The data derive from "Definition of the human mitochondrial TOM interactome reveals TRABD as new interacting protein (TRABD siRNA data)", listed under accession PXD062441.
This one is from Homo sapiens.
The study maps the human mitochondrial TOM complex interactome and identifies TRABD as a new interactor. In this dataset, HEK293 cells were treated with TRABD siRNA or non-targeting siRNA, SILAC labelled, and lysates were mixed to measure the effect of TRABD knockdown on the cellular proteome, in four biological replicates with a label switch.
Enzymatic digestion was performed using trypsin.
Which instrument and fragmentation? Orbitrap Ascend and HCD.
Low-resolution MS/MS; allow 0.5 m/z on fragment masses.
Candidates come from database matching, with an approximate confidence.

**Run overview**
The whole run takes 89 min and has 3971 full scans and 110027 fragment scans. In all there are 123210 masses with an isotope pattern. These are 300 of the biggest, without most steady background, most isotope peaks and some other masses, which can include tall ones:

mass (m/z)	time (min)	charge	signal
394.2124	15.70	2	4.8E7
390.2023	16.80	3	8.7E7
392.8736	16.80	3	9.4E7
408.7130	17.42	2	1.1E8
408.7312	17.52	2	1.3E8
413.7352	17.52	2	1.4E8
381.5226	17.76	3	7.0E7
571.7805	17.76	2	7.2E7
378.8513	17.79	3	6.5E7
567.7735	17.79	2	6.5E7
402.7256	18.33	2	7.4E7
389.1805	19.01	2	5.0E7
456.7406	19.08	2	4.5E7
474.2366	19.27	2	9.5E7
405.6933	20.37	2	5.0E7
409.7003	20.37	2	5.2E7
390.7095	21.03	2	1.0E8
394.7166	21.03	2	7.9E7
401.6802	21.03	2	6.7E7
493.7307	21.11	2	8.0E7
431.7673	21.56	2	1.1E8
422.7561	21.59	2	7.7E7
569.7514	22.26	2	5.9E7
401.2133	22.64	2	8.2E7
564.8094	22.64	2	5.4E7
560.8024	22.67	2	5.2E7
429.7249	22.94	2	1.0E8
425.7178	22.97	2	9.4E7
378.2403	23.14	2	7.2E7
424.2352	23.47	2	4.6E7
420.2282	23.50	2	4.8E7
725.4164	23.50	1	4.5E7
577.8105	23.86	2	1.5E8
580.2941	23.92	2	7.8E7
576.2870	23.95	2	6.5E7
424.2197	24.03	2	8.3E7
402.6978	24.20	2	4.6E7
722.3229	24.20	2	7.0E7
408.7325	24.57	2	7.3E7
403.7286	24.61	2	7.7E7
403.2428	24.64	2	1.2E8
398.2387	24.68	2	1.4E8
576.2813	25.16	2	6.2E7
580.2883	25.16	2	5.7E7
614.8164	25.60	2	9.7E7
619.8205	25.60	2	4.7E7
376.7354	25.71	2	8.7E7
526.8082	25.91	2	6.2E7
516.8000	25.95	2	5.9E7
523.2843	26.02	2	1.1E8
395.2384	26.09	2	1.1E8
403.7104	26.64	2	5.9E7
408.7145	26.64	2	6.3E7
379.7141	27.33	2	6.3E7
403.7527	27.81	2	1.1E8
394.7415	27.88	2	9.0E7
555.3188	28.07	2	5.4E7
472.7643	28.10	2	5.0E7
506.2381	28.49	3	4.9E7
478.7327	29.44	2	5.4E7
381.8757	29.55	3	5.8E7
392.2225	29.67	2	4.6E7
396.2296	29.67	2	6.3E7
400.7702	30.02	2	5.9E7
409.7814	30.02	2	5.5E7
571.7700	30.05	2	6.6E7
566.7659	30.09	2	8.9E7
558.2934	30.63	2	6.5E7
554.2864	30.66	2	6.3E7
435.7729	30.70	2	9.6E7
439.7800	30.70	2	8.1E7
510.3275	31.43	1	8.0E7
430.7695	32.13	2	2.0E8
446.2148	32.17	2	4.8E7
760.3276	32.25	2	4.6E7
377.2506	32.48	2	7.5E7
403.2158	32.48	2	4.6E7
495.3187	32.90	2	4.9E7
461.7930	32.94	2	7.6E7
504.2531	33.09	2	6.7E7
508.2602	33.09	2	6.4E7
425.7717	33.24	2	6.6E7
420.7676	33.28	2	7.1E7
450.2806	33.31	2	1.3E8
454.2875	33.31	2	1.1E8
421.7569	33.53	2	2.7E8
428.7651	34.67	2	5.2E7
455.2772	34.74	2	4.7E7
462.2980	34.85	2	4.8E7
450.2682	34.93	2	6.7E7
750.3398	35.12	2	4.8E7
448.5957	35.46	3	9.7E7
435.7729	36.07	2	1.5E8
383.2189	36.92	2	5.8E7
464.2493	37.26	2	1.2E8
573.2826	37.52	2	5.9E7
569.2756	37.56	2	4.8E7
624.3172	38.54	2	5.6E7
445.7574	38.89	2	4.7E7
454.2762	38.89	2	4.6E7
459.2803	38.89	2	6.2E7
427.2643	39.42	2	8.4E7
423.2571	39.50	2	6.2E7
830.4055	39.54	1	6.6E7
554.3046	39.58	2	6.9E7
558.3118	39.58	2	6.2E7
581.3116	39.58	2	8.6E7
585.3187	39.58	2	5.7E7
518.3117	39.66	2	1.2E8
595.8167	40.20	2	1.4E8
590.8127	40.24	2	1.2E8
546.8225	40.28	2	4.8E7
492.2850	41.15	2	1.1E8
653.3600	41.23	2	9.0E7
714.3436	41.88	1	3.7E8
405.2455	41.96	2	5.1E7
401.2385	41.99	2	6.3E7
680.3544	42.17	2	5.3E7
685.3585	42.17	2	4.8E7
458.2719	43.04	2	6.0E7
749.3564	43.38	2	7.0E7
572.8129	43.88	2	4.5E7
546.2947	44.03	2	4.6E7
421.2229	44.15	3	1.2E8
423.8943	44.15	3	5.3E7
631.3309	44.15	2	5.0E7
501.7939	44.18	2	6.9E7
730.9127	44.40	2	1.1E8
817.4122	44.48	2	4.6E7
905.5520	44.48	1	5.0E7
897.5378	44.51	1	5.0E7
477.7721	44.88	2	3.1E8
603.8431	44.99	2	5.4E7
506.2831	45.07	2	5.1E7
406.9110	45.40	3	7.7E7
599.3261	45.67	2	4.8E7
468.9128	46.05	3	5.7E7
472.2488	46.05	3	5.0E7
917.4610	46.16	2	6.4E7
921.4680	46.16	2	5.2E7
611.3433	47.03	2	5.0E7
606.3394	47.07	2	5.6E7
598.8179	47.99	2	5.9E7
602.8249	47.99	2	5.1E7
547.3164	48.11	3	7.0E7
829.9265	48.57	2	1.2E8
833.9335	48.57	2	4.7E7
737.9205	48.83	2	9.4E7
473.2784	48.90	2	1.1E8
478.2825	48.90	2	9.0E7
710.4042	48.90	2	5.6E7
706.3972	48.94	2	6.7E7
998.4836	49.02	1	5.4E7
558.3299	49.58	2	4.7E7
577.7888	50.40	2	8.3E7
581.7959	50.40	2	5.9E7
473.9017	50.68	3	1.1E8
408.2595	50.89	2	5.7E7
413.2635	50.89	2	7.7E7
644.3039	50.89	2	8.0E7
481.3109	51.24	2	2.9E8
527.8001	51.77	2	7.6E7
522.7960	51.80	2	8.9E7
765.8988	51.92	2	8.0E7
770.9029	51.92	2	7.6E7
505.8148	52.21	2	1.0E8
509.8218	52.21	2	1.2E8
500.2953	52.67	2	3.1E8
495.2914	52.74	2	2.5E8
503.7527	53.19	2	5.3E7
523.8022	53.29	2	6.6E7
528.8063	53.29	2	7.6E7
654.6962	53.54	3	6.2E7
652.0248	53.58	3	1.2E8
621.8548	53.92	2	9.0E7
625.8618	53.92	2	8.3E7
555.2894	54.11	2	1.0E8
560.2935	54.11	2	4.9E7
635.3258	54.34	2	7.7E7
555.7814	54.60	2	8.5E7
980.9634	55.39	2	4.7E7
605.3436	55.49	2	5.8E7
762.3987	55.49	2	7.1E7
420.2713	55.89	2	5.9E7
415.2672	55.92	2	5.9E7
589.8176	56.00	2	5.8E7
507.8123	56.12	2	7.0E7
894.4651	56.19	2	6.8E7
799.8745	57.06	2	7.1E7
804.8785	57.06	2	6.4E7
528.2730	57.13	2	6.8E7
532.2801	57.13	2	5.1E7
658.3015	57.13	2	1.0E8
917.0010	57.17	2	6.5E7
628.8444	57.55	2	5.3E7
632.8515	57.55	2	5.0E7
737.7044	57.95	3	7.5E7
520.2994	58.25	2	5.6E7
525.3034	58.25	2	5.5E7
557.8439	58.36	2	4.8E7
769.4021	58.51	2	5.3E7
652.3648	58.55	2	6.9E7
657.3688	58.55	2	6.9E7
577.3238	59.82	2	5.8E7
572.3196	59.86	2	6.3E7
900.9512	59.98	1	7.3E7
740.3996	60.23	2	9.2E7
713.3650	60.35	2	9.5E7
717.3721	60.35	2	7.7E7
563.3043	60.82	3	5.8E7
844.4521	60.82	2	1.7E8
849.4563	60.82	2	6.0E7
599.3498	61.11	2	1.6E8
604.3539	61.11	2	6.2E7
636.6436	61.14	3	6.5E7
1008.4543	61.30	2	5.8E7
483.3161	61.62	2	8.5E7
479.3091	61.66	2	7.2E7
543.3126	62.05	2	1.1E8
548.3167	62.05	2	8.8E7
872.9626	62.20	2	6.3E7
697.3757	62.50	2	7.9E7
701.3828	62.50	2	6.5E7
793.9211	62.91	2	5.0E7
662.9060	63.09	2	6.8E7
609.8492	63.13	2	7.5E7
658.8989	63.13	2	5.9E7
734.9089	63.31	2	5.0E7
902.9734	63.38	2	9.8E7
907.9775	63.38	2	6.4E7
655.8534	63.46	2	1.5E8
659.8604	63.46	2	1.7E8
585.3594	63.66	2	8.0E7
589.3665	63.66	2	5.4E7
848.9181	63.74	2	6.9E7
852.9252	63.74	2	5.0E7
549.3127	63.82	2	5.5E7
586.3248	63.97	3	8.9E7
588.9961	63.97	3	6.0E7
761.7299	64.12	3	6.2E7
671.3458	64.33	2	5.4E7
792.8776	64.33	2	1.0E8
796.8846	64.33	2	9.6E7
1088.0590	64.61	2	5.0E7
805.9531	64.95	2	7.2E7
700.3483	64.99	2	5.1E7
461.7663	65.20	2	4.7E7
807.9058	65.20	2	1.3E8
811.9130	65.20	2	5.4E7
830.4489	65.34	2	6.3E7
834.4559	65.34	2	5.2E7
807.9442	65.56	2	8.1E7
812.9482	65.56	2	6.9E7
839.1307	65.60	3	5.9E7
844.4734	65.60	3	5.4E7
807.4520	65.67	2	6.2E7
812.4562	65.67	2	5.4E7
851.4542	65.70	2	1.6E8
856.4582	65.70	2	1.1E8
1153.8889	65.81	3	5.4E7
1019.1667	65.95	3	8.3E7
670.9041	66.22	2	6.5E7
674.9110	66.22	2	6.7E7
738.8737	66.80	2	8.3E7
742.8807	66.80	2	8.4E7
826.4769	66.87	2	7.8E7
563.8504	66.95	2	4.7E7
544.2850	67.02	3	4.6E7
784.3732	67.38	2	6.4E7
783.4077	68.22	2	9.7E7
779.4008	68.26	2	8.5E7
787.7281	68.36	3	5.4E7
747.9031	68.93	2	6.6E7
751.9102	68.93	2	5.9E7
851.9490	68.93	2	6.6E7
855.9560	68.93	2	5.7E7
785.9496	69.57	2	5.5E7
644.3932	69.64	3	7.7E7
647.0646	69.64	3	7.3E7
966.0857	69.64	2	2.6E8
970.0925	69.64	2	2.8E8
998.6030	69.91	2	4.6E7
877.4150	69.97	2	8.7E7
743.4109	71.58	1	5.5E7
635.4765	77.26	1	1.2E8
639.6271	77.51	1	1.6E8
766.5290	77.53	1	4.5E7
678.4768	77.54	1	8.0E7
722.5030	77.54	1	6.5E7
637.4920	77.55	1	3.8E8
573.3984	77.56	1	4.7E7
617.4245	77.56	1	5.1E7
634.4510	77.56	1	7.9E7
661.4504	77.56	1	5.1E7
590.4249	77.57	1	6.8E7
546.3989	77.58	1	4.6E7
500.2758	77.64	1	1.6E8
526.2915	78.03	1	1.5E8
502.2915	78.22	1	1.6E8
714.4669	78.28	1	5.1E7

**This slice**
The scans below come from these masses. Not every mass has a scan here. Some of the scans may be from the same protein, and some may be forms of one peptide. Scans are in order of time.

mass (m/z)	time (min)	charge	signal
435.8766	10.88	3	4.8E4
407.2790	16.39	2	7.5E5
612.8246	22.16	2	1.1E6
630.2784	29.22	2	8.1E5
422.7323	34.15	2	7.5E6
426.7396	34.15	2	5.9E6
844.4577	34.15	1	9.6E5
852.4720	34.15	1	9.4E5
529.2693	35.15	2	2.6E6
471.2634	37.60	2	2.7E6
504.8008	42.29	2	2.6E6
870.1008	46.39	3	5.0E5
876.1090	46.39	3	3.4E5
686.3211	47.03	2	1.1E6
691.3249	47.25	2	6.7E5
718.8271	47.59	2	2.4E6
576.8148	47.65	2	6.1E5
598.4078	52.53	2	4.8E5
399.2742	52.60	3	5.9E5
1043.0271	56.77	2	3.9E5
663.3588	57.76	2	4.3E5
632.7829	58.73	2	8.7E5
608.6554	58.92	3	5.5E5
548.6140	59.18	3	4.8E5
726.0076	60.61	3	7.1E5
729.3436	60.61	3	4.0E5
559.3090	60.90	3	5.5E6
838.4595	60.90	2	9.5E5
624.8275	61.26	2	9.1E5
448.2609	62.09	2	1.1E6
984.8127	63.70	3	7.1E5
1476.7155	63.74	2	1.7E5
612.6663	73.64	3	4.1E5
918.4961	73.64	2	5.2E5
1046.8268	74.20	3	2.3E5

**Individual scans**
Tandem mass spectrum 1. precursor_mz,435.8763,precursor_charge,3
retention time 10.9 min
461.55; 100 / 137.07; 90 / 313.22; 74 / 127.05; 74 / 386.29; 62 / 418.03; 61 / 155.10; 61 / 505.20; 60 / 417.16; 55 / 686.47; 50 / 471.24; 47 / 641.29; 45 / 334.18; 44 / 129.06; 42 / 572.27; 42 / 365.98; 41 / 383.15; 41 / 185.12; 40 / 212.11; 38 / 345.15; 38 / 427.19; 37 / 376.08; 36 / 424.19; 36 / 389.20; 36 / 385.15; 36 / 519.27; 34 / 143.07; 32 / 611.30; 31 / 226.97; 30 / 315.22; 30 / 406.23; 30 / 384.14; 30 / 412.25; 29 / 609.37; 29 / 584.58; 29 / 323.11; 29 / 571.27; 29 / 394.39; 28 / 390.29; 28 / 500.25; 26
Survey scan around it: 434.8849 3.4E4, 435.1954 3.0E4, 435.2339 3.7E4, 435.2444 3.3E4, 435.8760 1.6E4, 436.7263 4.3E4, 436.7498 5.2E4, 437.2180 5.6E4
ID: EQGHAPGGTSQAR[+10.0083]
Probability correct: 0.99
Interpreted peaks: y(1) = 185.12; y(4) = 471.24; y(5) = 572.27; y(7) = 686.47; b(10)^2 = 461.55; y(6)^2 or b(3) = 315.22

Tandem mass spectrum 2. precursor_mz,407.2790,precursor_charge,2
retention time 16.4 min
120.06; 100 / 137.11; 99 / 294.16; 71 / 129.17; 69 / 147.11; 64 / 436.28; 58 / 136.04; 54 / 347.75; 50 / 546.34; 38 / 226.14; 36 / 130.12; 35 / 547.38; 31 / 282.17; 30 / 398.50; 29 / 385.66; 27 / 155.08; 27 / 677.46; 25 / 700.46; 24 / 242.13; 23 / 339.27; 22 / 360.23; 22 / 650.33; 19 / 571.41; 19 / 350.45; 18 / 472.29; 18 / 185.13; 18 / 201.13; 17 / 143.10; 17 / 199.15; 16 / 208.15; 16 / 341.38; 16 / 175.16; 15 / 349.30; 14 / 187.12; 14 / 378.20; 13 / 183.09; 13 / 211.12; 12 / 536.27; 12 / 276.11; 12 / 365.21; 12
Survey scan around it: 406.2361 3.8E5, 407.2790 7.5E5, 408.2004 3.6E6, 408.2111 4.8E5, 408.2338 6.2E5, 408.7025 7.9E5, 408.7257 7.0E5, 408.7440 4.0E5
ID: K[+8.0142]IQPLAK[+8.0142]
Probability correct: 0.99
Interpreted peaks: y(1) = 155.08; y(2) = 226.14; y(3) = 339.27; y(4) = 436.28; y(6) = 677.46; b(3) = 378.20; y(1)-H2O = 137.11; y(2)-H2O = 208.15; b(3)-H2O = 360.23; b(5)-NH3 = 571.41; p-H2O^2 = 398.50

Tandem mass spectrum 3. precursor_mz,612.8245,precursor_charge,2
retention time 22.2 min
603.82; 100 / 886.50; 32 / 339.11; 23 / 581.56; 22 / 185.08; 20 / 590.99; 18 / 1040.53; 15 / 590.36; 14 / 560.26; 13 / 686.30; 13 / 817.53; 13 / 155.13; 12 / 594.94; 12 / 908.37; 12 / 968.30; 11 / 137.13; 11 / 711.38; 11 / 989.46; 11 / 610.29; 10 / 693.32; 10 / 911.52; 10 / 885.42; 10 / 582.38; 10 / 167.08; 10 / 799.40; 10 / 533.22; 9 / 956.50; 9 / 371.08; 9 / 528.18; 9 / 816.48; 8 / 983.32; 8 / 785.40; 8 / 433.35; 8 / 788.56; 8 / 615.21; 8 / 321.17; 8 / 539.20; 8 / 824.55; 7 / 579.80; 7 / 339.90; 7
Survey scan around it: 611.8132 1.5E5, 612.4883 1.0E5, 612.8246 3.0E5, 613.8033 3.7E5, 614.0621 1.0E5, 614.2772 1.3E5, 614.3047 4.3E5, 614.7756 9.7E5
ID: R[+10.0083]GDTVATLSER[+10.0083]
Probability correct: 0.99
Interpreted peaks: y(1) = 185.08; y(5) = 615.21; y(6) = 686.30; y(7) = 785.40; y(8) = 886.50; b(3) = 339.11; b(5) = 539.20; b(6) = 610.29; b(7) = 711.38; b(8) = 824.55; b(9) = 911.52; b(10) = 1040.53; y(1)-H2O = 167.08; b(3)-H2O = 321.17; b(7)-H2O = 693.32; p-H2O^2 = 603.82

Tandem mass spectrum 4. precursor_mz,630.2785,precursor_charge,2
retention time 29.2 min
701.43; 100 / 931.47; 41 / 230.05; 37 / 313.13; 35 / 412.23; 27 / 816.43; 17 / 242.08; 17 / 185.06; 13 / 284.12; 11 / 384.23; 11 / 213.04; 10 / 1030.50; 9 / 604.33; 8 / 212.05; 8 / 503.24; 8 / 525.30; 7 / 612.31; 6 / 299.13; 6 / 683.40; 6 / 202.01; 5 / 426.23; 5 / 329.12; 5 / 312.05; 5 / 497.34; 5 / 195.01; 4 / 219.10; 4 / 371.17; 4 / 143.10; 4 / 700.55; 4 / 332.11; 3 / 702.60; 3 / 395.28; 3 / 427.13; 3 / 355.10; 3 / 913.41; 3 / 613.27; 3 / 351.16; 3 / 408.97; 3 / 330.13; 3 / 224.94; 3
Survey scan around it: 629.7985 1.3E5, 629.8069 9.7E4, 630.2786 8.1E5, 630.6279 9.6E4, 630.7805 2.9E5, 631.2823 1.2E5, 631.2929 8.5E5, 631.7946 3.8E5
ID: DNVDDPTGNFR[+10.0083]
Probability correct: 0.99
Interpreted peaks: y(1) = 185.06; y(2) = 332.11; y(4) = 503.24; y(5) = 604.33; y(6) = 701.43; y(6)^2 = 351.16; y(7) = 816.43; y(8) = 931.47; y(9) = 1030.50; b(2) = 230.05; b(3) = 329.12; y(6)-H2O = 683.40; y(8)-H2O = 913.41; b(2)-H2O = 212.05; b(2)-NH3 = 213.04; b(3)-NH3 = 312.05; b(4)-H2O = 426.23; a(2) = 202.01; y(6) isotope = 702.60

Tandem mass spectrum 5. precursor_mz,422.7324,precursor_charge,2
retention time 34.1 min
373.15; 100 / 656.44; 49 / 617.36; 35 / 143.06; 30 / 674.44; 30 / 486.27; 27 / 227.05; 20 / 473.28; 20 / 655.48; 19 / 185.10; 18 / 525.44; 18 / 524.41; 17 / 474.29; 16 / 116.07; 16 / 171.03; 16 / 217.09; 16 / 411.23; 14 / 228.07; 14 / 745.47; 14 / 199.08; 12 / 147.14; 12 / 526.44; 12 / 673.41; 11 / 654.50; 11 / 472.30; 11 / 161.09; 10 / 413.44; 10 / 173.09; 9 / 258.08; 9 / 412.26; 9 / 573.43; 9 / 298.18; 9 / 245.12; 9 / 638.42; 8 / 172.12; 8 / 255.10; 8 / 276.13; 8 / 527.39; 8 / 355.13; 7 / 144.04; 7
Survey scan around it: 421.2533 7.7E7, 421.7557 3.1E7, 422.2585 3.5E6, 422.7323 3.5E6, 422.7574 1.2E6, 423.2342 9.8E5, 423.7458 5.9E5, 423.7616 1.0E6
ID: GGIMLPEK
Probability correct: 0.99
Interpreted peaks: y(1) = 147.14; y(2) = 276.13; y(3) = 373.15; y(4) = 486.27; y(5) = 617.36; b(5) = 472.30; y(3)-H2O = 355.13

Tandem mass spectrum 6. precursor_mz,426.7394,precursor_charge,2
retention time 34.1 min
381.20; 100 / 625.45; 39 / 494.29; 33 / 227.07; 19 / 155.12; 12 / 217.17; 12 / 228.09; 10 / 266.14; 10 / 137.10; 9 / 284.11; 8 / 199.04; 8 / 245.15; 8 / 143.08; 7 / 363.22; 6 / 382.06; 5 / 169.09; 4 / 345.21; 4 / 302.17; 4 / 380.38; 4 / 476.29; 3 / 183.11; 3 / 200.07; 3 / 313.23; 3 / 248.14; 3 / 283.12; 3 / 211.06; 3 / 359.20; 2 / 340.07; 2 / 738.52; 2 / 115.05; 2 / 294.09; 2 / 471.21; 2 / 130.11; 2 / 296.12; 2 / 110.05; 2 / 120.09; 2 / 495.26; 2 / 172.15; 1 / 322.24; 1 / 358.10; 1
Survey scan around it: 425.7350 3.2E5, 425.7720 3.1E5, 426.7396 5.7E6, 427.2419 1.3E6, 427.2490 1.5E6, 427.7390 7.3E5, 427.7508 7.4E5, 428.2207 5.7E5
Compared with scan 5, the neutral mass is about 8.01 Da heavier. Moved by the same mass: that scan's y(1) to 155.12, y(2) to 284.11, y(3) to 381.20, y(4) to 494.29, y(5) to 625.45.
ID: GGIMLPEK[+8.0142]
Probability correct: 0.99
Interpreted peaks: y(1) = 155.12; y(2) = 284.11; y(3) = 381.20; y(4) = 494.29; y(5) = 625.45; y(5)^2 = 313.23; y(6) = 738.52; b(2) = 115.05; b(3) = 228.09; b(4) = 359.20; y(1)-H2O = 137.10; y(2)-H2O = 266.14; y(3)-H2O = 363.22; y(4)-H2O = 476.29; b(3)-NH3 = 211.06; y(3) isotope = 382.06; y(4) isotope = 495.26

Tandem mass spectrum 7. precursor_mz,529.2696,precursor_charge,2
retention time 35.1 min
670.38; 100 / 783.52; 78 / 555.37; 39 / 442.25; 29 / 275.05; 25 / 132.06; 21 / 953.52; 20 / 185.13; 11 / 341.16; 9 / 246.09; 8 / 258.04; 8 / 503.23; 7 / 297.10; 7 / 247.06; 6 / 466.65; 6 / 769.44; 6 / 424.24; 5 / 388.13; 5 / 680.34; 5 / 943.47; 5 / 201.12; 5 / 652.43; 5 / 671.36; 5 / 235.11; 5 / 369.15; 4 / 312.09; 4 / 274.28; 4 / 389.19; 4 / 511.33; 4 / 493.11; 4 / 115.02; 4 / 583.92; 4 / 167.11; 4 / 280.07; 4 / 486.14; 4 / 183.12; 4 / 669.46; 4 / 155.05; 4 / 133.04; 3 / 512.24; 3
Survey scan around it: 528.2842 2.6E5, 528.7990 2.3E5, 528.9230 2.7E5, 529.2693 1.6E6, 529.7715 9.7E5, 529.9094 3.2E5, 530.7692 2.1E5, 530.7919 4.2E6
ID: NC[+57.0215]IDITGVR[+10.0083]
Probability correct: 0.99
Interpreted peaks: y(1) = 185.13; y(3) = 341.16; y(4) = 442.25; y(5) = 555.37; y(6) = 670.38; y(7) = 783.52; y(8) = 943.47; b(2) = 275.05; b(3) = 388.13; b(4) = 503.23; y(1)-H2O = 167.11; y(4)-H2O = 424.24; y(6)-H2O = 652.43; b(2)-NH3 = 258.04; b(4)-NH3 = 486.14; y(6) isotope = 671.36

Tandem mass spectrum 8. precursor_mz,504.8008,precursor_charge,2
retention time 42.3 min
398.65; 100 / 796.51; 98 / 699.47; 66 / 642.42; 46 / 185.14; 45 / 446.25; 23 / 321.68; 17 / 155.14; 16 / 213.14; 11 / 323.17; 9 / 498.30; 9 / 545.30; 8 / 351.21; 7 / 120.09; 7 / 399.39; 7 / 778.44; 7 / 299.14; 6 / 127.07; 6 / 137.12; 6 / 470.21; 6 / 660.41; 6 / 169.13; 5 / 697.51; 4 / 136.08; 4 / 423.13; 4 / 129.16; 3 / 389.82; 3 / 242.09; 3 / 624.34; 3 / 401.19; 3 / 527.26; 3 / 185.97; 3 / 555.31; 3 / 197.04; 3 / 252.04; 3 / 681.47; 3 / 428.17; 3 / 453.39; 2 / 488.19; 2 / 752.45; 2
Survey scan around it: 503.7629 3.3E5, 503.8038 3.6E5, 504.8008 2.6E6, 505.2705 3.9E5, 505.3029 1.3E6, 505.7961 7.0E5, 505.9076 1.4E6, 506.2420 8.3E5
ID: LVPGPVFGSK[+8.0142]
Probability correct: 0.99
Interpreted peaks: y(1) = 155.14; y(2) = 242.09; y(3) = 299.14; y(4) = 446.25; y(5) = 545.30; y(6) = 642.42; y(6)^2 = 321.68; y(7) = 699.47; y(8) = 796.51; y(8)^2 = 398.65; b(2) = 213.14; y(1)-H2O = 137.12; y(4)-H2O = 428.17; y(5)-H2O = 527.26; y(6)-H2O = 624.34; y(7)-H2O = 681.47; y(8)-H2O = 778.44; a(2) = 185.14; imm F = 120.09

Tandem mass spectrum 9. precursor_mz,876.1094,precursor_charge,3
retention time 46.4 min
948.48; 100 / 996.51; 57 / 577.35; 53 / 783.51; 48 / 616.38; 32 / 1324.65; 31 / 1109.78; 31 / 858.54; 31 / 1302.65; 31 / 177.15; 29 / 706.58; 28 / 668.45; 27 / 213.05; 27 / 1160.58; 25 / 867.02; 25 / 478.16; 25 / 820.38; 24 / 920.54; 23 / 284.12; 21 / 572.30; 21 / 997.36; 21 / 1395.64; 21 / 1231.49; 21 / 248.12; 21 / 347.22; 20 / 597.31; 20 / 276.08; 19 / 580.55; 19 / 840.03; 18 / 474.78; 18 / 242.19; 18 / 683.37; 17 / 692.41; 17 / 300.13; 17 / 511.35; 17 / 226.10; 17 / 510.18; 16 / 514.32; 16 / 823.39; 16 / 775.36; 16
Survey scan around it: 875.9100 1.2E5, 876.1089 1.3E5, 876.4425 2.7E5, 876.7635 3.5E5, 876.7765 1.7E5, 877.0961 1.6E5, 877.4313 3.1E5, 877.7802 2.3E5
ID: R[+10.0083]PDVVENQPDAASQLNVDASGNLAK[+8.0142]
Probability correct: 0.99
Interpreted peaks: y(2) = 226.10; y(5) = 510.18; y(6) = 597.31; y(7) = 668.45; y(8) = 783.51; y(10) = 996.51; y(11) = 1109.78; y(13) = 1324.65; y(14) = 1395.64; y(17)^2 = 840.03; b(4) = 478.16; b(5) = 577.35; b(6) = 706.58; b(7) = 820.38; b(8) = 948.48; b(8)^2 = 474.78; b(10) = 1160.58; b(11) = 1231.49; b(11)^2 = 616.38; b(12) = 1302.65; a(8) = 920.54; y(10) isotope = 997.36

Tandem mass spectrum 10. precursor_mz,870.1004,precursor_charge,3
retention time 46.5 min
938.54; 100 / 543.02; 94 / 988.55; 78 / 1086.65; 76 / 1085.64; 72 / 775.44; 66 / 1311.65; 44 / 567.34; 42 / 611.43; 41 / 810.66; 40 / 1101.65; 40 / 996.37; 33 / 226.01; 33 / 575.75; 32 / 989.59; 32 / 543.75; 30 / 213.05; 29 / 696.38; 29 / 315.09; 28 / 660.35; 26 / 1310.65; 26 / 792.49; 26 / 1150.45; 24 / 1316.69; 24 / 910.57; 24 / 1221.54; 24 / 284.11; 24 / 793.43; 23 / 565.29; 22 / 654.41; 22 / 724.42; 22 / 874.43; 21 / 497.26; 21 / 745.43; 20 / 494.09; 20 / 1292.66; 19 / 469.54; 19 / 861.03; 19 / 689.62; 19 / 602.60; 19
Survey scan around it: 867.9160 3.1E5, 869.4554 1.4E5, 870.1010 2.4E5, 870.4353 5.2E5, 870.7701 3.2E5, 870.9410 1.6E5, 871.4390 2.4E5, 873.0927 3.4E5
ID: RPDVVENQPDAASQLNVDASGNLAK
Probability correct: 0.99
Interpreted peaks: y(7) = 660.35; y(8) = 775.44; y(9) = 874.43; y(10) = 988.55; y(11) = 1101.65; y(13) = 1316.69; b(5) = 567.34; b(5)^2 = 284.11; b(6) = 696.38; b(8) = 938.54; b(10) = 1150.45; b(10)^2 = 575.75; b(11) = 1221.54; b(11)^2 = 611.43; b(12) = 1292.66; b(7)-H2O = 792.49; b(14)-H2O^2 = 745.43; a(8) = 910.57; y(10) isotope = 989.59

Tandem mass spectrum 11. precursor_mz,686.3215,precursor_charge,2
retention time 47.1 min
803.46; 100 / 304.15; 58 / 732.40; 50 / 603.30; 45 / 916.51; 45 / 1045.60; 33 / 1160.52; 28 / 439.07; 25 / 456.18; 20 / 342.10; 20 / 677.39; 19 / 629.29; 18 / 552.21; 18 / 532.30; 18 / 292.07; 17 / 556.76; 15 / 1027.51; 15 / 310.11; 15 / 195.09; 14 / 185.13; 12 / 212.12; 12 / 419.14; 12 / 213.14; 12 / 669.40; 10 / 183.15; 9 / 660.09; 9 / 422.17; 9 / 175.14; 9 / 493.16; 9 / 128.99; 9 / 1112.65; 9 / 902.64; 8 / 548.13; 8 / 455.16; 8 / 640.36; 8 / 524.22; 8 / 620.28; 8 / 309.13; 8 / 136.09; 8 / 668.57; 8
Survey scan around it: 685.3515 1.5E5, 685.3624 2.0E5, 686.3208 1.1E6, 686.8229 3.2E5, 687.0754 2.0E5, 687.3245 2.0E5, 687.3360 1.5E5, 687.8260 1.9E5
ID: NPDELAEALDER
Probability correct: 0.99
Interpreted peaks: y(1) = 175.14; y(2) = 304.15; y(3) = 419.14; y(4) = 532.30; y(5) = 603.30; y(6) = 732.40; y(7) = 803.46; y(8) = 916.51; y(9) = 1045.60; y(10) = 1160.52; y(11)^2 = 629.29; b(2) = 212.12; b(4) = 456.18; b(6) = 640.36; y(9)-H2O = 1027.51; y(11)-H2O^2 = 620.28; b(2)-NH3 = 195.09; b(3)-H2O = 309.13; b(3)-NH3 = 310.11; b(4)-NH3 = 439.07; b(5)-NH3 = 552.21; p-H2O^2 = 677.39

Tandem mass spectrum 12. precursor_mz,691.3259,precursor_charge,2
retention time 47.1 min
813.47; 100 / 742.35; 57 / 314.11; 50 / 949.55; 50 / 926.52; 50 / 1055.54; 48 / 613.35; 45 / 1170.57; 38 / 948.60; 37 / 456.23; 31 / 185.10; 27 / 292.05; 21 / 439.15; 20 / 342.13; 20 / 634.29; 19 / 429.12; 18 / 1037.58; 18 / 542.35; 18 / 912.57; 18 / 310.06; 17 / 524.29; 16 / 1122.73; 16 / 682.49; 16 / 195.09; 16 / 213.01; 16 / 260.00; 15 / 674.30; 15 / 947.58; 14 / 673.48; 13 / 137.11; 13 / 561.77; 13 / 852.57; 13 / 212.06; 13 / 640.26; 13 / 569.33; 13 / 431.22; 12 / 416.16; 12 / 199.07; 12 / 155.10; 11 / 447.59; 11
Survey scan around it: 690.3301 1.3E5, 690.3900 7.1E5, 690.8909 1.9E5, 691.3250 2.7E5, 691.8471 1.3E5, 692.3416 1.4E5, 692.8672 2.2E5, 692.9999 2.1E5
Compared with scan 11, this peptide measures about 10.01 Da heavier. The peaks in common include scan 11's b(2), b(4) and b(6). Shifted by that mass: that scan's y(1) to 185.10, y(2) to 314.11, y(3) to 429.12, y(4) to 542.35, y(5) to 613.35.
ID: NPDELAEALDER[+10.0083]
Probability correct: 0.99
Interpreted peaks: y(1) = 185.10; y(2) = 314.11; y(3) = 429.12; y(4) = 542.35; y(5) = 613.35; y(6) = 742.35; y(7) = 813.47; y(8) = 926.52; y(9) = 1055.54; y(10) = 1170.57; y(11)^2 = 634.29; b(2) = 212.06; b(4) = 456.23; b(5) = 569.33; b(6) = 640.26; y(4)-H2O = 524.29; y(9)-H2O = 1037.58; b(2)-NH3 = 195.09; b(3)-NH3 = 310.06; b(4)-NH3 = 439.15; p-H2O^2 = 682.49

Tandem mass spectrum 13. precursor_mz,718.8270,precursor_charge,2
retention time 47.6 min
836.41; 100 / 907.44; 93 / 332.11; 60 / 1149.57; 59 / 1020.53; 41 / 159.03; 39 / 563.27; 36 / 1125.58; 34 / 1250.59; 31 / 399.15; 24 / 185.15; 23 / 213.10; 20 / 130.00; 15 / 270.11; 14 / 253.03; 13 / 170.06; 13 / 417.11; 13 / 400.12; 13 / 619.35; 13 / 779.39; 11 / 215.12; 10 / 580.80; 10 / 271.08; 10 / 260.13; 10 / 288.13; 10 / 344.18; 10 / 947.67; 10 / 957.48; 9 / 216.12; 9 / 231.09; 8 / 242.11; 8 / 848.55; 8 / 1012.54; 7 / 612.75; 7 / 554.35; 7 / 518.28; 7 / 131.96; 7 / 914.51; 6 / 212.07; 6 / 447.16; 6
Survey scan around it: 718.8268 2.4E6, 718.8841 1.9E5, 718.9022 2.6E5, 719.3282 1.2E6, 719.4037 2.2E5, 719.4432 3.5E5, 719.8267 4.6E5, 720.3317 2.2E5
ID: WTELAGC[+57.0215]TADFR[+10.0083]
Probability correct: 0.99
Interpreted peaks: y(1) = 185.15; y(2) = 332.11; y(3) = 447.16; y(4) = 518.28; y(5) = 619.35; y(6) = 779.39; y(7) = 836.41; y(8) = 907.44; y(9) = 1020.53; y(10) = 1149.57; y(11) = 1250.59; b(2) = 288.13; b(3) = 417.11; b(2)-H2O = 270.11; b(3)-H2O = 399.15; a(2) = 260.13

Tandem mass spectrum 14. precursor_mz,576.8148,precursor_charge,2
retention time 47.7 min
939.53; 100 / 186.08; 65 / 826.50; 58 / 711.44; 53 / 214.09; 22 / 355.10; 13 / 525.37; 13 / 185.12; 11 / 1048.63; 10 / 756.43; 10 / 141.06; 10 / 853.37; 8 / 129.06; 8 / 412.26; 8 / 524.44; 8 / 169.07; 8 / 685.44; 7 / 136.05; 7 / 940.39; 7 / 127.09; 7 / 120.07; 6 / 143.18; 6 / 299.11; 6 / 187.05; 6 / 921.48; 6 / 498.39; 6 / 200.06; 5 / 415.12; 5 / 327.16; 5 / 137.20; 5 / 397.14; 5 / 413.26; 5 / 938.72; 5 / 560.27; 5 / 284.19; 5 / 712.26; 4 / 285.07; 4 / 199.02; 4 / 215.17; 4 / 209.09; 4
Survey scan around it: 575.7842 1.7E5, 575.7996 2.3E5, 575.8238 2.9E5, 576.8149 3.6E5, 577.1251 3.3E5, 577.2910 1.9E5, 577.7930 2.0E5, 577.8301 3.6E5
ID: NVLDGELLNR[+10.0083]
Probability correct: 0.99
Interpreted peaks: y(1) = 185.12; y(2) = 299.11; y(3) = 412.26; y(4) = 525.37; y(6) = 711.44; y(7) = 826.50; y(8) = 939.53; b(2) = 214.09; b(3) = 327.16; y(8)-H2O = 921.48; a(2) = 186.08; y(6) isotope = 712.26; y(8) isotope = 940.39

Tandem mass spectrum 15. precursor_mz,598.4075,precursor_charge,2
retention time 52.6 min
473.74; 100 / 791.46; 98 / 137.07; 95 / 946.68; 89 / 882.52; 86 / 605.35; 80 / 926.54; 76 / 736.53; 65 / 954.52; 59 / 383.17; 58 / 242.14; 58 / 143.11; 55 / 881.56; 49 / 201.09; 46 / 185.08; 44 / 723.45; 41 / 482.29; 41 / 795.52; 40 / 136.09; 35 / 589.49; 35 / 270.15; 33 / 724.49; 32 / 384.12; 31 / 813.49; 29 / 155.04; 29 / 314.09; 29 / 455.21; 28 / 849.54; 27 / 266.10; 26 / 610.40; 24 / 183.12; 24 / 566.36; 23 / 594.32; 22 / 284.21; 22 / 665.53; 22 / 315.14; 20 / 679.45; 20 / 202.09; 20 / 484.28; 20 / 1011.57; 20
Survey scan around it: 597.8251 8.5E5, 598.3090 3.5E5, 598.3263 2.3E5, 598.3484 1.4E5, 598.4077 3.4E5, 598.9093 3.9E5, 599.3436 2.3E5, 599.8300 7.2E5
ID: K[+8.0142]LPLAGQVLLK[+8.0142]
Probability correct: 0.99
Interpreted peaks: y(1) = 155.04; y(6) = 665.53; y(7) = 736.53; y(8) = 849.54; y(9) = 946.68; y(9)^2 = 473.74; y(1)-H2O = 137.07; p-H2O^2 = 589.49

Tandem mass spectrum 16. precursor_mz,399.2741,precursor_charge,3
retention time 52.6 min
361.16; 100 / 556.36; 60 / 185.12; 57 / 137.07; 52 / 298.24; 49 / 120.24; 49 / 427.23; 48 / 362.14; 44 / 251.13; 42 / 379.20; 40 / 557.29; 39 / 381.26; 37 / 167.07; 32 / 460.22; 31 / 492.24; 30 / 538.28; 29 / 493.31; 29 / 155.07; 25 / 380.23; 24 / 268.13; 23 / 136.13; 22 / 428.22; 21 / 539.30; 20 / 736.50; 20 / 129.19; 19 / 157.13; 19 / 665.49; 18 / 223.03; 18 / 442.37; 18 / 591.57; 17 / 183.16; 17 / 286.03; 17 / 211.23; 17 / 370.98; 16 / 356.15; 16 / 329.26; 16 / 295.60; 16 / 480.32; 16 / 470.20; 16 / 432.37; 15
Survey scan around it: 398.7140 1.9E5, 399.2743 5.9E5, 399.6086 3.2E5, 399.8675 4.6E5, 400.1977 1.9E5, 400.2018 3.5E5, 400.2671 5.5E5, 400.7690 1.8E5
The same neutral mass as scan 15, at another charge and at about the same time. Shared peaks include scan 15's y(1), y(6) and y(7).
ID: K[+8.0142]LPLAGQVLLK[+8.0142]
Probability correct: 0.99
Interpreted peaks: y(1) = 155.07; y(2) = 268.13; y(3) = 381.26; y(4) = 480.32; y(6) = 665.49; y(7) = 736.50; b(4) = 460.22; y(1)-H2O = 137.07; b(3)-H2O = 329.26; b(4)-H2O = 442.37

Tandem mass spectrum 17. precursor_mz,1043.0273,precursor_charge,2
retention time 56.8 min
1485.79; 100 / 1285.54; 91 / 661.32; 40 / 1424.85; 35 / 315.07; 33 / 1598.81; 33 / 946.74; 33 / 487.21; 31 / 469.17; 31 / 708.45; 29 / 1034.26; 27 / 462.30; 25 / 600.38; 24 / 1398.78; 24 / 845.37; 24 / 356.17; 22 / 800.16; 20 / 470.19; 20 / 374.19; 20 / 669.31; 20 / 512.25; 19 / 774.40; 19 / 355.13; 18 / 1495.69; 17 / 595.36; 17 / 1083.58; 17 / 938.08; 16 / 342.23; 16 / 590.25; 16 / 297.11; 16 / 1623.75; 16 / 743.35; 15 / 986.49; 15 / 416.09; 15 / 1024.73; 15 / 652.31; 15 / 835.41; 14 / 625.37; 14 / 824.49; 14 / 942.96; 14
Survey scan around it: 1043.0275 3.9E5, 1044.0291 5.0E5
ID: ISNTAISISDHTALAQFC[+57.0215]K[+8.0142]
Probability correct: 0.99
Interpreted peaks: y(3) = 462.30; y(4) = 590.25; y(5) = 661.32; y(6) = 774.40; y(7) = 845.37; y(8) = 946.74; y(9) = 1083.58; y(11) = 1285.54; y(12) = 1398.78; y(13) = 1485.79; y(13)^2 = 743.35; y(14) = 1598.81; y(15)^2 = 835.41; y(17)^2 = 942.96; y(18)^2 = 986.49; b(4) = 416.09; b(5) = 487.21; b(6) = 600.38; b(14) = 1424.85; b(15) = 1495.69; b(16) = 1623.75; b(5)-H2O = 469.17; b(7)-H2O = 669.31; b(3)-H2O or y(2)-H2O = 297.11; y(2) or b(3) = 315.07; y(14)^2 or b(8) = 800.16; p-H2O^2 = 1034.26

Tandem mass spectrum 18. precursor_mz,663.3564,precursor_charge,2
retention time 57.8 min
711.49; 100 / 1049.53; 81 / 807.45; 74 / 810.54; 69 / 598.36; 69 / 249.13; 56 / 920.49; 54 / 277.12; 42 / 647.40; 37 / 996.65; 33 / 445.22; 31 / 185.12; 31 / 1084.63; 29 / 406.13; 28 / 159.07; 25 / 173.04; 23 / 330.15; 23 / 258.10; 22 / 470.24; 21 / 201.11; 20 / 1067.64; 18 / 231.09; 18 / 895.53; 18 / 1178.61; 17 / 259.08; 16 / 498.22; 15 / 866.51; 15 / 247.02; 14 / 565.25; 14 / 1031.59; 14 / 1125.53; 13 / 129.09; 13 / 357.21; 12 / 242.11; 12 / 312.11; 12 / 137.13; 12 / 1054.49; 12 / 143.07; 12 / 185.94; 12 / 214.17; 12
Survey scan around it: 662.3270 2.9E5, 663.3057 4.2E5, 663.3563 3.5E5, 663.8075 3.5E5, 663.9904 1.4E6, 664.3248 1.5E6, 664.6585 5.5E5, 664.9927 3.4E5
ID: EEAWVIGSVVAR[+10.0083]
Probability correct: 0.99
Interpreted peaks: y(1) = 185.12; y(6) = 598.36; y(7) = 711.49; y(8) = 810.54; y(9) = 996.65; y(10) = 1067.64; b(2) = 259.08; b(3) = 330.15; y(11)-H2O = 1178.61; b(2)-NH3 = 242.11; b(3)-H2O = 312.11; b(4)-H2O = 498.22; a(2) = 231.09; imm W = 159.07

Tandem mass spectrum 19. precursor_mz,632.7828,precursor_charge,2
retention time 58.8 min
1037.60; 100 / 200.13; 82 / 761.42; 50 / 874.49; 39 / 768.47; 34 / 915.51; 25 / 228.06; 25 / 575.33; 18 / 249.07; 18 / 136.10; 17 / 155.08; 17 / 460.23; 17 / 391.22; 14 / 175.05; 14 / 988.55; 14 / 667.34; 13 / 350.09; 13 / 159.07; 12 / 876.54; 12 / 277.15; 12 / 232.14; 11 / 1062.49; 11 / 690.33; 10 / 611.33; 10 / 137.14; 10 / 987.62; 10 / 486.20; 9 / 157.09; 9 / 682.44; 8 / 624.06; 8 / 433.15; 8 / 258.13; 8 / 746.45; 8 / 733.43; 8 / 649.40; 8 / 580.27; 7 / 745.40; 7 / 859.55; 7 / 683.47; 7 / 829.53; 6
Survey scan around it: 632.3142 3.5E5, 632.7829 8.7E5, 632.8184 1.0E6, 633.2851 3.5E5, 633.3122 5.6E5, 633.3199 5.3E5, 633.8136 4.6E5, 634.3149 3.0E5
ID: SDFFTSFYDK[+8.0142]
Probability correct: 0.99
Interpreted peaks: y(1) = 155.08; y(3) = 433.15; y(5) = 667.34; y(6) = 768.47; y(7) = 915.51; y(8) = 1062.49; b(3) = 350.09; y(5)-H2O = 649.40; a(2) = 175.05; p-H2O^2 = 624.06; imm Y = 136.10

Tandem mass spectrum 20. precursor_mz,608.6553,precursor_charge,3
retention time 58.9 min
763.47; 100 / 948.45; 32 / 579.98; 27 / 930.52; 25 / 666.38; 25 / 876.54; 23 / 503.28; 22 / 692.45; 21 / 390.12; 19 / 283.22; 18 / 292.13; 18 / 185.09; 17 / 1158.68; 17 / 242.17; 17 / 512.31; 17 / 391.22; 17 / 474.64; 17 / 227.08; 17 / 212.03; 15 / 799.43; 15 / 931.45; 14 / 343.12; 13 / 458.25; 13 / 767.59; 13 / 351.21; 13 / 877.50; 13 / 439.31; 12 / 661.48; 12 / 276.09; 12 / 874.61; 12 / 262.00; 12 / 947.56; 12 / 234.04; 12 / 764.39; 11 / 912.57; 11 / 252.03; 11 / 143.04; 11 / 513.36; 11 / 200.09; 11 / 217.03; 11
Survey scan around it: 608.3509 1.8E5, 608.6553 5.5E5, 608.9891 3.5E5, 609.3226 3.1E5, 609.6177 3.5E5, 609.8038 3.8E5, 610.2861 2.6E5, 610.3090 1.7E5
ID: TC[+57.0215]QLYPNAIASTLVHK[+8.0142]
Probability correct: 0.99
Interpreted peaks: y(2) = 292.13; y(6) = 692.45; y(7) = 763.47; y(8) = 876.54; y(9) = 947.56; y(11) = 1158.68; y(11)^2 = 579.98; y(12)^2 = 661.48; b(2) = 262.00; b(3) = 390.12; b(4) = 503.28; b(5) = 666.38; b(8) = 948.45; a(2) = 234.04; b(8)^2 or y(9)^2 = 474.64; y(9)-NH3 or b(8)-H2O = 930.52; y(7) isotope = 764.39

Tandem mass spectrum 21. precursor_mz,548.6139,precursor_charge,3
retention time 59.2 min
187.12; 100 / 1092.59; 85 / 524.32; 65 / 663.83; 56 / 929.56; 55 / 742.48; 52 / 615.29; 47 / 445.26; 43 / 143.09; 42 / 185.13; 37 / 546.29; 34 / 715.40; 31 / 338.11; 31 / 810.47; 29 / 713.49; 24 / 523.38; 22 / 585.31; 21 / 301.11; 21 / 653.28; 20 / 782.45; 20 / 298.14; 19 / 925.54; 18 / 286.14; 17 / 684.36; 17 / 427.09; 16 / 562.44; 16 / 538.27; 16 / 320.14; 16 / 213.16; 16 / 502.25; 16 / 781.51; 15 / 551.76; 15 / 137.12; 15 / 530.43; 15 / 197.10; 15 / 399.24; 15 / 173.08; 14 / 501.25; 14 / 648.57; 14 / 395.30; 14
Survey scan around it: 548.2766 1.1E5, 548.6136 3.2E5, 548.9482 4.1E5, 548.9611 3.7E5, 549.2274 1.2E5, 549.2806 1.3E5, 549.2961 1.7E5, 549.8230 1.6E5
ID: TLSLHYFEEPELR[+10.0083]
Probability correct: 0.99
Interpreted peaks: y(1) = 185.13; y(2) = 298.14; y(3) = 427.09; y(4) = 524.32; y(5) = 653.28; y(6) = 782.45; y(7) = 929.56; y(8) = 1092.59; y(9)^2 = 615.29; b(2)-H2O = 197.10; b(9)-H2O^2 = 551.76; a(2) = 187.12; b(6) or y(11)^2 = 715.40

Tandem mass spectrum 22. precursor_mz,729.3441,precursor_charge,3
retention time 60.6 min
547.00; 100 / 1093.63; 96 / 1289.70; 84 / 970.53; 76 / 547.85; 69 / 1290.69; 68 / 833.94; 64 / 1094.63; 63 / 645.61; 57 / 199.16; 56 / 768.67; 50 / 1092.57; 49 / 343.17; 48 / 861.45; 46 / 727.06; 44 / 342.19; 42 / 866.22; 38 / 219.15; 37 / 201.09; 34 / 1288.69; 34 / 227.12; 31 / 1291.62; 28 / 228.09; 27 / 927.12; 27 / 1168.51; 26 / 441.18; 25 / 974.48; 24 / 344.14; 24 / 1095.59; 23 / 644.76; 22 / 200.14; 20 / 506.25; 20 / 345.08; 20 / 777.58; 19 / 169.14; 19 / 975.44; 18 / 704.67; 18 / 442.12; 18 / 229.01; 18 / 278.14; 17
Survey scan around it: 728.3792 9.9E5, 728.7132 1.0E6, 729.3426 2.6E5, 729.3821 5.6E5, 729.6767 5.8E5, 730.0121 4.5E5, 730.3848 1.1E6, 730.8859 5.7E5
ID: VFSWLQQEGHLSEEEMAR[+10.0083]
Probability correct: 0.90
Interpreted peaks: y(5) = 645.61; y(7) = 861.45; y(8) = 974.48; y(10) = 1168.51; y(13)^2 = 777.58; y(14)^2 = 833.94; y(15)^2 = 927.12; y(16)^2 = 970.53; a(2) = 219.15; y(8) isotope = 975.44

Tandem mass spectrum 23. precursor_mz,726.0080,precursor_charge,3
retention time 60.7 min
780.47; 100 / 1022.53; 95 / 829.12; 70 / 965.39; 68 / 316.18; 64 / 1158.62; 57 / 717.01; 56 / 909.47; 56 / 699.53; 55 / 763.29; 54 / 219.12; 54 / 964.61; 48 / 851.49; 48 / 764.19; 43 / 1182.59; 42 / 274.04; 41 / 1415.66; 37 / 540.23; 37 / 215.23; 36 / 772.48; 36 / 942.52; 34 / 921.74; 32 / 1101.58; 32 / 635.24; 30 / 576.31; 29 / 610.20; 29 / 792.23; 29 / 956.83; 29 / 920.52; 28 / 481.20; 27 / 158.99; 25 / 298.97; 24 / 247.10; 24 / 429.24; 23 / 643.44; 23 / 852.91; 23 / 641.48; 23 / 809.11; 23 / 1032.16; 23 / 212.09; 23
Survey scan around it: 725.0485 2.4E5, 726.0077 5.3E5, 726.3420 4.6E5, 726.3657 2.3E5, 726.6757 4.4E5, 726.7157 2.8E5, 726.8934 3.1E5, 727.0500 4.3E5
Relative to scan 22, this peptide measures about 10.01 Da lighter. Moved by the same mass, divided by the ion's charge: that scan's y(5) to 635.24, y(7) to 851.49, y(8) to 964.61, y(10) to 1158.62, y(13)^2 to 772.48.
ID: VFSWLQQEGHLSEEEMAR
Probability correct: 0.99
Interpreted peaks: y(5) = 635.24; y(7) = 851.49; y(8) = 964.61; y(9) = 1101.58; y(10) = 1158.62; y(12) = 1415.66; y(13)^2 = 772.48; y(14)^2 = 829.12; y(15)^2 = 921.74; y(16)^2 = 965.39; b(2) = 247.10; b(3)-H2O = 316.18; a(2) = 219.12; imm W = 158.99

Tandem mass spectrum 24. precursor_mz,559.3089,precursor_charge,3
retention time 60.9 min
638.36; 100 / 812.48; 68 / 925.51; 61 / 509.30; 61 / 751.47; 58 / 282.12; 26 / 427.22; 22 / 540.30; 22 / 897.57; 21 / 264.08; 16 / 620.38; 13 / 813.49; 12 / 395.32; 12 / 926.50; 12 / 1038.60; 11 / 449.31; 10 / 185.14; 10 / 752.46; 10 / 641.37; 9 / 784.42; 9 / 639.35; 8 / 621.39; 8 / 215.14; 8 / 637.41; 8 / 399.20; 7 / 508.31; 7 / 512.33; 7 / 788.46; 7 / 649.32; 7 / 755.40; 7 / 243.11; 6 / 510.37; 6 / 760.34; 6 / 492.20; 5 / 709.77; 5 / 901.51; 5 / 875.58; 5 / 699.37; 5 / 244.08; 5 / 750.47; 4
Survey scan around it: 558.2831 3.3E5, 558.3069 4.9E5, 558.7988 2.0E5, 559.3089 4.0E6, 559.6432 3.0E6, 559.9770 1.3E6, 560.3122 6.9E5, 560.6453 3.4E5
ID: AFAHITGGGLLENIPR[+10.0083]
Probability correct: 0.99
Interpreted peaks: y(1) = 185.14; y(2) = 282.12; y(3) = 395.32; y(4) = 509.30; y(5) = 638.36; y(6) = 751.47; b(4) = 427.22; b(5) = 540.30; b(8) = 755.40; b(9) = 812.48; b(10) = 925.51; b(11) = 1038.60; y(4)-NH3 = 492.20; y(5)-H2O = 620.38; a(4) = 399.20; a(5) = 512.33; a(9) = 784.42; b(6) or b(13)^2 = 641.37; y(4) isotope = 510.37; y(5) isotope = 639.35; y(6) isotope = 752.46; b(9) isotope = 813.49; b(10) isotope = 926.50

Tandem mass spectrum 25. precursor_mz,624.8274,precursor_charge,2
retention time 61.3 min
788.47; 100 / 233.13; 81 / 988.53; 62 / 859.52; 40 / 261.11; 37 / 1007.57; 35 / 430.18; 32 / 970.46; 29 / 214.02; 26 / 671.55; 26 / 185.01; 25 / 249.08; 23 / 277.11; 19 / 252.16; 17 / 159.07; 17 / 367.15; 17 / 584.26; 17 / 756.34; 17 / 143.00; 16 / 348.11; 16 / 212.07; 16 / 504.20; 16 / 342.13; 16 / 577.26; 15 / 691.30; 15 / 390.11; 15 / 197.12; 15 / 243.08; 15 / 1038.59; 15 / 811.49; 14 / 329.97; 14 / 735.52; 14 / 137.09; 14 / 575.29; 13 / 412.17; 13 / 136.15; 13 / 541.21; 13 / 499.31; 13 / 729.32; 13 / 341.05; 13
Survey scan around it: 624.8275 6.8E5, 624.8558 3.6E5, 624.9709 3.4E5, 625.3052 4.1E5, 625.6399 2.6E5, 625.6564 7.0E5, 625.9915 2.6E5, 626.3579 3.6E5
ID: LFEAPNFFQK[+8.0142]
Probability correct: 0.99
Interpreted peaks: y(3) = 430.18; y(4) = 577.26; y(5) = 691.30; y(6) = 788.47; y(7) = 859.52; y(8) = 988.53; b(2) = 261.11; b(3) = 390.11; y(1)-H2O = 137.09; y(3)-H2O = 412.17; y(8)-H2O = 970.46; b(2)-H2O = 243.08; a(2) = 233.13

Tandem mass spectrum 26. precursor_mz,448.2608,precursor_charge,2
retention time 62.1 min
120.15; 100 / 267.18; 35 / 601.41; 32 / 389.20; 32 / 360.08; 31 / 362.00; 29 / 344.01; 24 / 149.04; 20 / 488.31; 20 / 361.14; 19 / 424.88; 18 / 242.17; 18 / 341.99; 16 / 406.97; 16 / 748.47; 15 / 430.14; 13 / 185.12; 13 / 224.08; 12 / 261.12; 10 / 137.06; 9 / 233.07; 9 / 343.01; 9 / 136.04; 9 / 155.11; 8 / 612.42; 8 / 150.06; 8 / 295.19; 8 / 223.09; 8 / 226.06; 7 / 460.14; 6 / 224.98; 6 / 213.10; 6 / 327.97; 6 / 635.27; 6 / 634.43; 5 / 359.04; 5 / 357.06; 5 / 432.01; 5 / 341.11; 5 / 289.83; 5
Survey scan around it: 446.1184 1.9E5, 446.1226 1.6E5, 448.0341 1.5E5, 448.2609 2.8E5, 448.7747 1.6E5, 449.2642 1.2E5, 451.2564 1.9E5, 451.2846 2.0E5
ID: FFLVFSK[+8.0142]
Probability correct: 0.99
Interpreted peaks: y(1) = 155.11; y(2) = 242.17; y(3) = 389.20; y(4) = 488.31; y(5) = 601.41; y(6) = 748.47; b(2) = 295.19; y(1)-H2O = 137.06; y(2)-H2O = 224.08; a(2) = 267.18

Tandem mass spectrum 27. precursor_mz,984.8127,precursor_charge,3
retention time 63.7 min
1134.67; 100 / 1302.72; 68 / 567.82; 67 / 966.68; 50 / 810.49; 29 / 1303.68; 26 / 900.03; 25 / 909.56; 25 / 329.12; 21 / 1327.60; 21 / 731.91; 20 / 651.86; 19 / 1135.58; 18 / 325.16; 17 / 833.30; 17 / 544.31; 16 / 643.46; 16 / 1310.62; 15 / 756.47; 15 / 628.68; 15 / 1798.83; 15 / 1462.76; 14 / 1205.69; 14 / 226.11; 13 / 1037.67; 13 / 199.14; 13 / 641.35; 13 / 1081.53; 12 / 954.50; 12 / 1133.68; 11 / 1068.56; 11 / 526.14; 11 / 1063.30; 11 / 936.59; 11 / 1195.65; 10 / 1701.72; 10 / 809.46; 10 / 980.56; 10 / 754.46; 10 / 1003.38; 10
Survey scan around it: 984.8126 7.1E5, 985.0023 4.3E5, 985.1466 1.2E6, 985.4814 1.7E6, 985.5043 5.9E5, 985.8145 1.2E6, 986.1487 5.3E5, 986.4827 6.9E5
ID: LLEGDGGPNTGGMGAYC[+57.0215]PAPQVSNDLLLK[+8.0142]
Probability correct: 0.90
Interpreted peaks: y(7) = 810.49; y(8) = 909.56; y(9) = 1037.67; y(10) = 1134.67; y(10)^2 = 567.82; y(11) = 1205.69; y(12) = 1302.72; y(12)^2 = 651.86; y(13) = 1462.76; y(13)^2 = 731.91; b(10) = 954.50; b(12) = 1068.56; b(14)^2 = 628.68; b(15) = 1327.60; b(15)-NH3 = 1310.62; a(2) = 199.14; y(10) isotope = 1135.58; y(12) isotope = 1303.68

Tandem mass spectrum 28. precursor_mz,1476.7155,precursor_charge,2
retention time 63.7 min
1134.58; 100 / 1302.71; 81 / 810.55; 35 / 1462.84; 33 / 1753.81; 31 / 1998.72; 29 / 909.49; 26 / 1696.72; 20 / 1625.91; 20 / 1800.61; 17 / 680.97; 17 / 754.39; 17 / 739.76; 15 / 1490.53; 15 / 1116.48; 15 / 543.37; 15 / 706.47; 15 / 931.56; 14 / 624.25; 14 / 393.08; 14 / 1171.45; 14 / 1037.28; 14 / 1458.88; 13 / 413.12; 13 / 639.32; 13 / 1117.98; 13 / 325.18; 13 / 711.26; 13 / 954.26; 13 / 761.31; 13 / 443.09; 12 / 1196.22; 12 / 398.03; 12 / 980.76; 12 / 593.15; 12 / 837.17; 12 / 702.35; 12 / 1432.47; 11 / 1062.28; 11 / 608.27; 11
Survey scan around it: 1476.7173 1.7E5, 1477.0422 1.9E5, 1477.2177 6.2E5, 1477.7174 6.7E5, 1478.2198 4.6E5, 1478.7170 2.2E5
The same neutral mass as scan 27, at another charge and at about the same time. The peaks in common include that scan's b(10), y(7), y(8), y(9), y(10), y(12) and y(13).
ID: LLEGDGGPNTGGMGAYC[+57.0215]PAPQVSNDLLLK[+8.0142]
Probability correct: 0.90
Interpreted peaks: y(7) = 810.55; y(8) = 909.49; y(9) = 1037.28; y(10) = 1134.58; y(12) = 1302.71; y(13) = 1462.84; y(14) = 1625.91; y(15) = 1696.72; y(16) = 1753.81; y(19) = 1998.72; b(4) = 413.12; b(10) = 954.26; b(16) = 1490.53; y(6)-NH3 = 706.47; y(10)-H2O = 1116.48; b(7)-H2O = 624.25; b(19)-H2O = 1800.61; a(8) = 711.26; a(13) = 1171.45

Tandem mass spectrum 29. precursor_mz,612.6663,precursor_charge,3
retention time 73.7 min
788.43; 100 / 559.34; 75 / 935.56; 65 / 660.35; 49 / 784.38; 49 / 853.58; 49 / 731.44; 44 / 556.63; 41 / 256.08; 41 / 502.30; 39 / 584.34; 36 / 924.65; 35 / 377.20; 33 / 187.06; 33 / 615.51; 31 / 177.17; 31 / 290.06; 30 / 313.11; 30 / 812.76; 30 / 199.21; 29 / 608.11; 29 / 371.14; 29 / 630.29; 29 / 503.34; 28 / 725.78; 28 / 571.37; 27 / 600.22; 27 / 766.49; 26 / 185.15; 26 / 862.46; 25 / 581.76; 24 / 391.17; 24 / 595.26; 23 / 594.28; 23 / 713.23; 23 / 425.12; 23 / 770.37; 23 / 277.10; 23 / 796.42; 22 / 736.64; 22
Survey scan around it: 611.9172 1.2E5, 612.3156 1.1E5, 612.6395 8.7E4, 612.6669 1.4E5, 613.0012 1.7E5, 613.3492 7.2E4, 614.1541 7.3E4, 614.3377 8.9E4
ID: SSVSGIVATVFGATGFLGR[+10.0083]
Probability correct: 0.90
Interpreted peaks: y(1) = 185.15; y(4) = 502.30; y(5) = 559.34; y(6) = 660.35; y(7) = 731.44; y(8) = 788.43; y(9) = 935.56; b(7) = 630.29; y(8)-H2O = 770.37; b(3)-H2O = 256.08

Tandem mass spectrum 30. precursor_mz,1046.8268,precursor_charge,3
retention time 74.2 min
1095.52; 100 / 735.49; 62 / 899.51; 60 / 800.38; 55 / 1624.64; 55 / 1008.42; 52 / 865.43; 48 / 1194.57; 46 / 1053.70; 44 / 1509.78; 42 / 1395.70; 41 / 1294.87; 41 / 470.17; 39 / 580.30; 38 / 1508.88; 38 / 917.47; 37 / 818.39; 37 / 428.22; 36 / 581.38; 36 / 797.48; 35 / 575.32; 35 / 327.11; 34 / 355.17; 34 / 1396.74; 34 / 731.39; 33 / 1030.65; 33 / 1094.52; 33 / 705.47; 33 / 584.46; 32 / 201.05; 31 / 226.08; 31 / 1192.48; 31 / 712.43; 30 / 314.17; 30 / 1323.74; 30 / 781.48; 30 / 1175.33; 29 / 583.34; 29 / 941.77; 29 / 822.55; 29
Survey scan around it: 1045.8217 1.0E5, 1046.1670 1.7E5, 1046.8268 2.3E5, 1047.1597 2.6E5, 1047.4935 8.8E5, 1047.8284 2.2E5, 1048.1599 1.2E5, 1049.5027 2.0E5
ID: AFGAAGETIVIEELLDGEEVSC[+57.0215]LC[+57.0215]FTDGK[+8.0142]
Probability correct: 0.99
Interpreted peaks: y(3) = 327.11; y(4) = 428.22; y(5) = 575.32; y(6) = 735.49; y(8) = 1008.42; y(9) = 1095.52; y(10) = 1194.57; y(13) = 1509.78; y(14) = 1624.64; b(8) = 705.47; b(9) = 818.39; b(10) = 917.47; b(11) = 1030.65; b(9)-H2O = 800.38; b(18)-H2O^2 or b(10)-H2O = 899.51; y(23)-H2O^2 or y(11) = 1323.74

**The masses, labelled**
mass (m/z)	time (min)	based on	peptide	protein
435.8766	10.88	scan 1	EQGHAPGGTSQAR[+10.0083]	IGF2BP2
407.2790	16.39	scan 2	K[+8.0142]IQPLAK[+8.0142]	GART
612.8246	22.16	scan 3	R[+10.0083]GDTVATLSER[+10.0083]	GART
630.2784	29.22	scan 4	DNVDDPTGNFR[+10.0083]	LMAN2
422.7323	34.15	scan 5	GGIMLPEK	HSPE1
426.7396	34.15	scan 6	GGIMLPEK[+8.0142]	HSPE1
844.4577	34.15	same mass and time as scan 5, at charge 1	GGIMLPEK	HSPE1
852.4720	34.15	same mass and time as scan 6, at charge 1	GGIMLPEK[+8.0142]	HSPE1
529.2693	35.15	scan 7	NC[+57.0215]IDITGVR[+10.0083]	LMAN2
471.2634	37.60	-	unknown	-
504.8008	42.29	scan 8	LVPGPVFGSK[+8.0142]	LMAN2
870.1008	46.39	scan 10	RPDVVENQPDAASQLNVDASGNLAK	MAT2B
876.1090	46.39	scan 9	R[+10.0083]PDVVENQPDAASQLNVDASGNLAK[+8.0142]	MAT2B
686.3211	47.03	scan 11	NPDELAEALDER	GIPC1
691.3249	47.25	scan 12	NPDELAEALDER[+10.0083]	GIPC1
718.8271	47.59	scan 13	WTELAGC[+57.0215]TADFR[+10.0083]	LMAN2
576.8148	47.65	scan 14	NVLDGELLNR[+10.0083]	CPSF1
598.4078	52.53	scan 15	K[+8.0142]LPLAGQVLLK[+8.0142]	IGF2BP2
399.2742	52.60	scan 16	K[+8.0142]LPLAGQVLLK[+8.0142]	IGF2BP2
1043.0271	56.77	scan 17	ISNTAISISDHTALAQFC[+57.0215]K[+8.0142]	GART
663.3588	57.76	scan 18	EEAWVIGSVVAR[+10.0083]	GART
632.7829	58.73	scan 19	SDFFTSFYDK[+8.0142]	PAPOLA
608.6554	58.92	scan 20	TC[+57.0215]QLYPNAIASTLVHK[+8.0142]	PAPOLA
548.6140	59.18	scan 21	TLSLHYFEEPELR[+10.0083]	CPSF1
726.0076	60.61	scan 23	VFSWLQQEGHLSEEEMAR	GART
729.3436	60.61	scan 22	VFSWLQQEGHLSEEEMAR[+10.0083]	GART
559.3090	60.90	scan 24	AFAHITGGGLLENIPR[+10.0083]	GART
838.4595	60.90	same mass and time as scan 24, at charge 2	AFAHITGGGLLENIPR[+10.0083]	GART
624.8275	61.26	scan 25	LFEAPNFFQK[+8.0142]	PAPOLA
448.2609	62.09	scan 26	FFLVFSK[+8.0142]	PAPOLA (or a close relative)
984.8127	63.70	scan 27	LLEGDGGPNTGGMGAYC[+57.0215]PAPQVSNDLLLK[+8.0142]	GART
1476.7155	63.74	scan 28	LLEGDGGPNTGGMGAYC[+57.0215]PAPQVSNDLLLK[+8.0142]	GART
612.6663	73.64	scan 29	SSVSGIVATVFGATGFLGR[+10.0083]	NDUFA9
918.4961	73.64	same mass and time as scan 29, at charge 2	SSVSGIVATVFGATGFLGR[+10.0083]	NDUFA9
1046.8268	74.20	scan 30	AFGAAGETIVIEELLDGEEVSC[+57.0215]LC[+57.0215]FTDGK[+8.0142]	GART

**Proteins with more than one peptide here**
- Scans 1, 15 and 16: 2 peptides of Insulin-like growth factor 2 mRNA-binding protein 2 (IGF2BP2, Q9Y6M1). These scans cover residues 27-37 and 178-190 of its 599 residues.
- Scans 2, 3, 17, 18, 22, 23, 24, 27, 28 and 30: 8 peptides of Trifunctional purine biosynthetic protein adenosine-3 (GART, P22102). These scans cover residues 45-63, 179-207, 221-249, 453-459, 677-692, 712-729, 758-769 and 965-975 of its 1010 residues.
- Scans 4, 7, 8 and 13: 4 peptides of Vesicular integral-membrane protein VIP36 (LMAN2, Q12907). These scans cover residues 142-151, 196-207, 238-246 and 304-314 of its 356 residues.
- Scans 14 and 21: 2 peptides of Cleavage and polyadenylation specificity factor subunit 1 (CPSF1, Q10570). These scans cover residues 117-129 and 1397-1406 of its 1443 residues.
- Scans 19, 20, 25 and 26: 4 peptides of Poly(A) polymerase alpha (PAPOLA, P51003). These scans cover residues 127-136, 256-278 and 361-370 of its 745 residues. 1 of the peptides could also come from a close relative.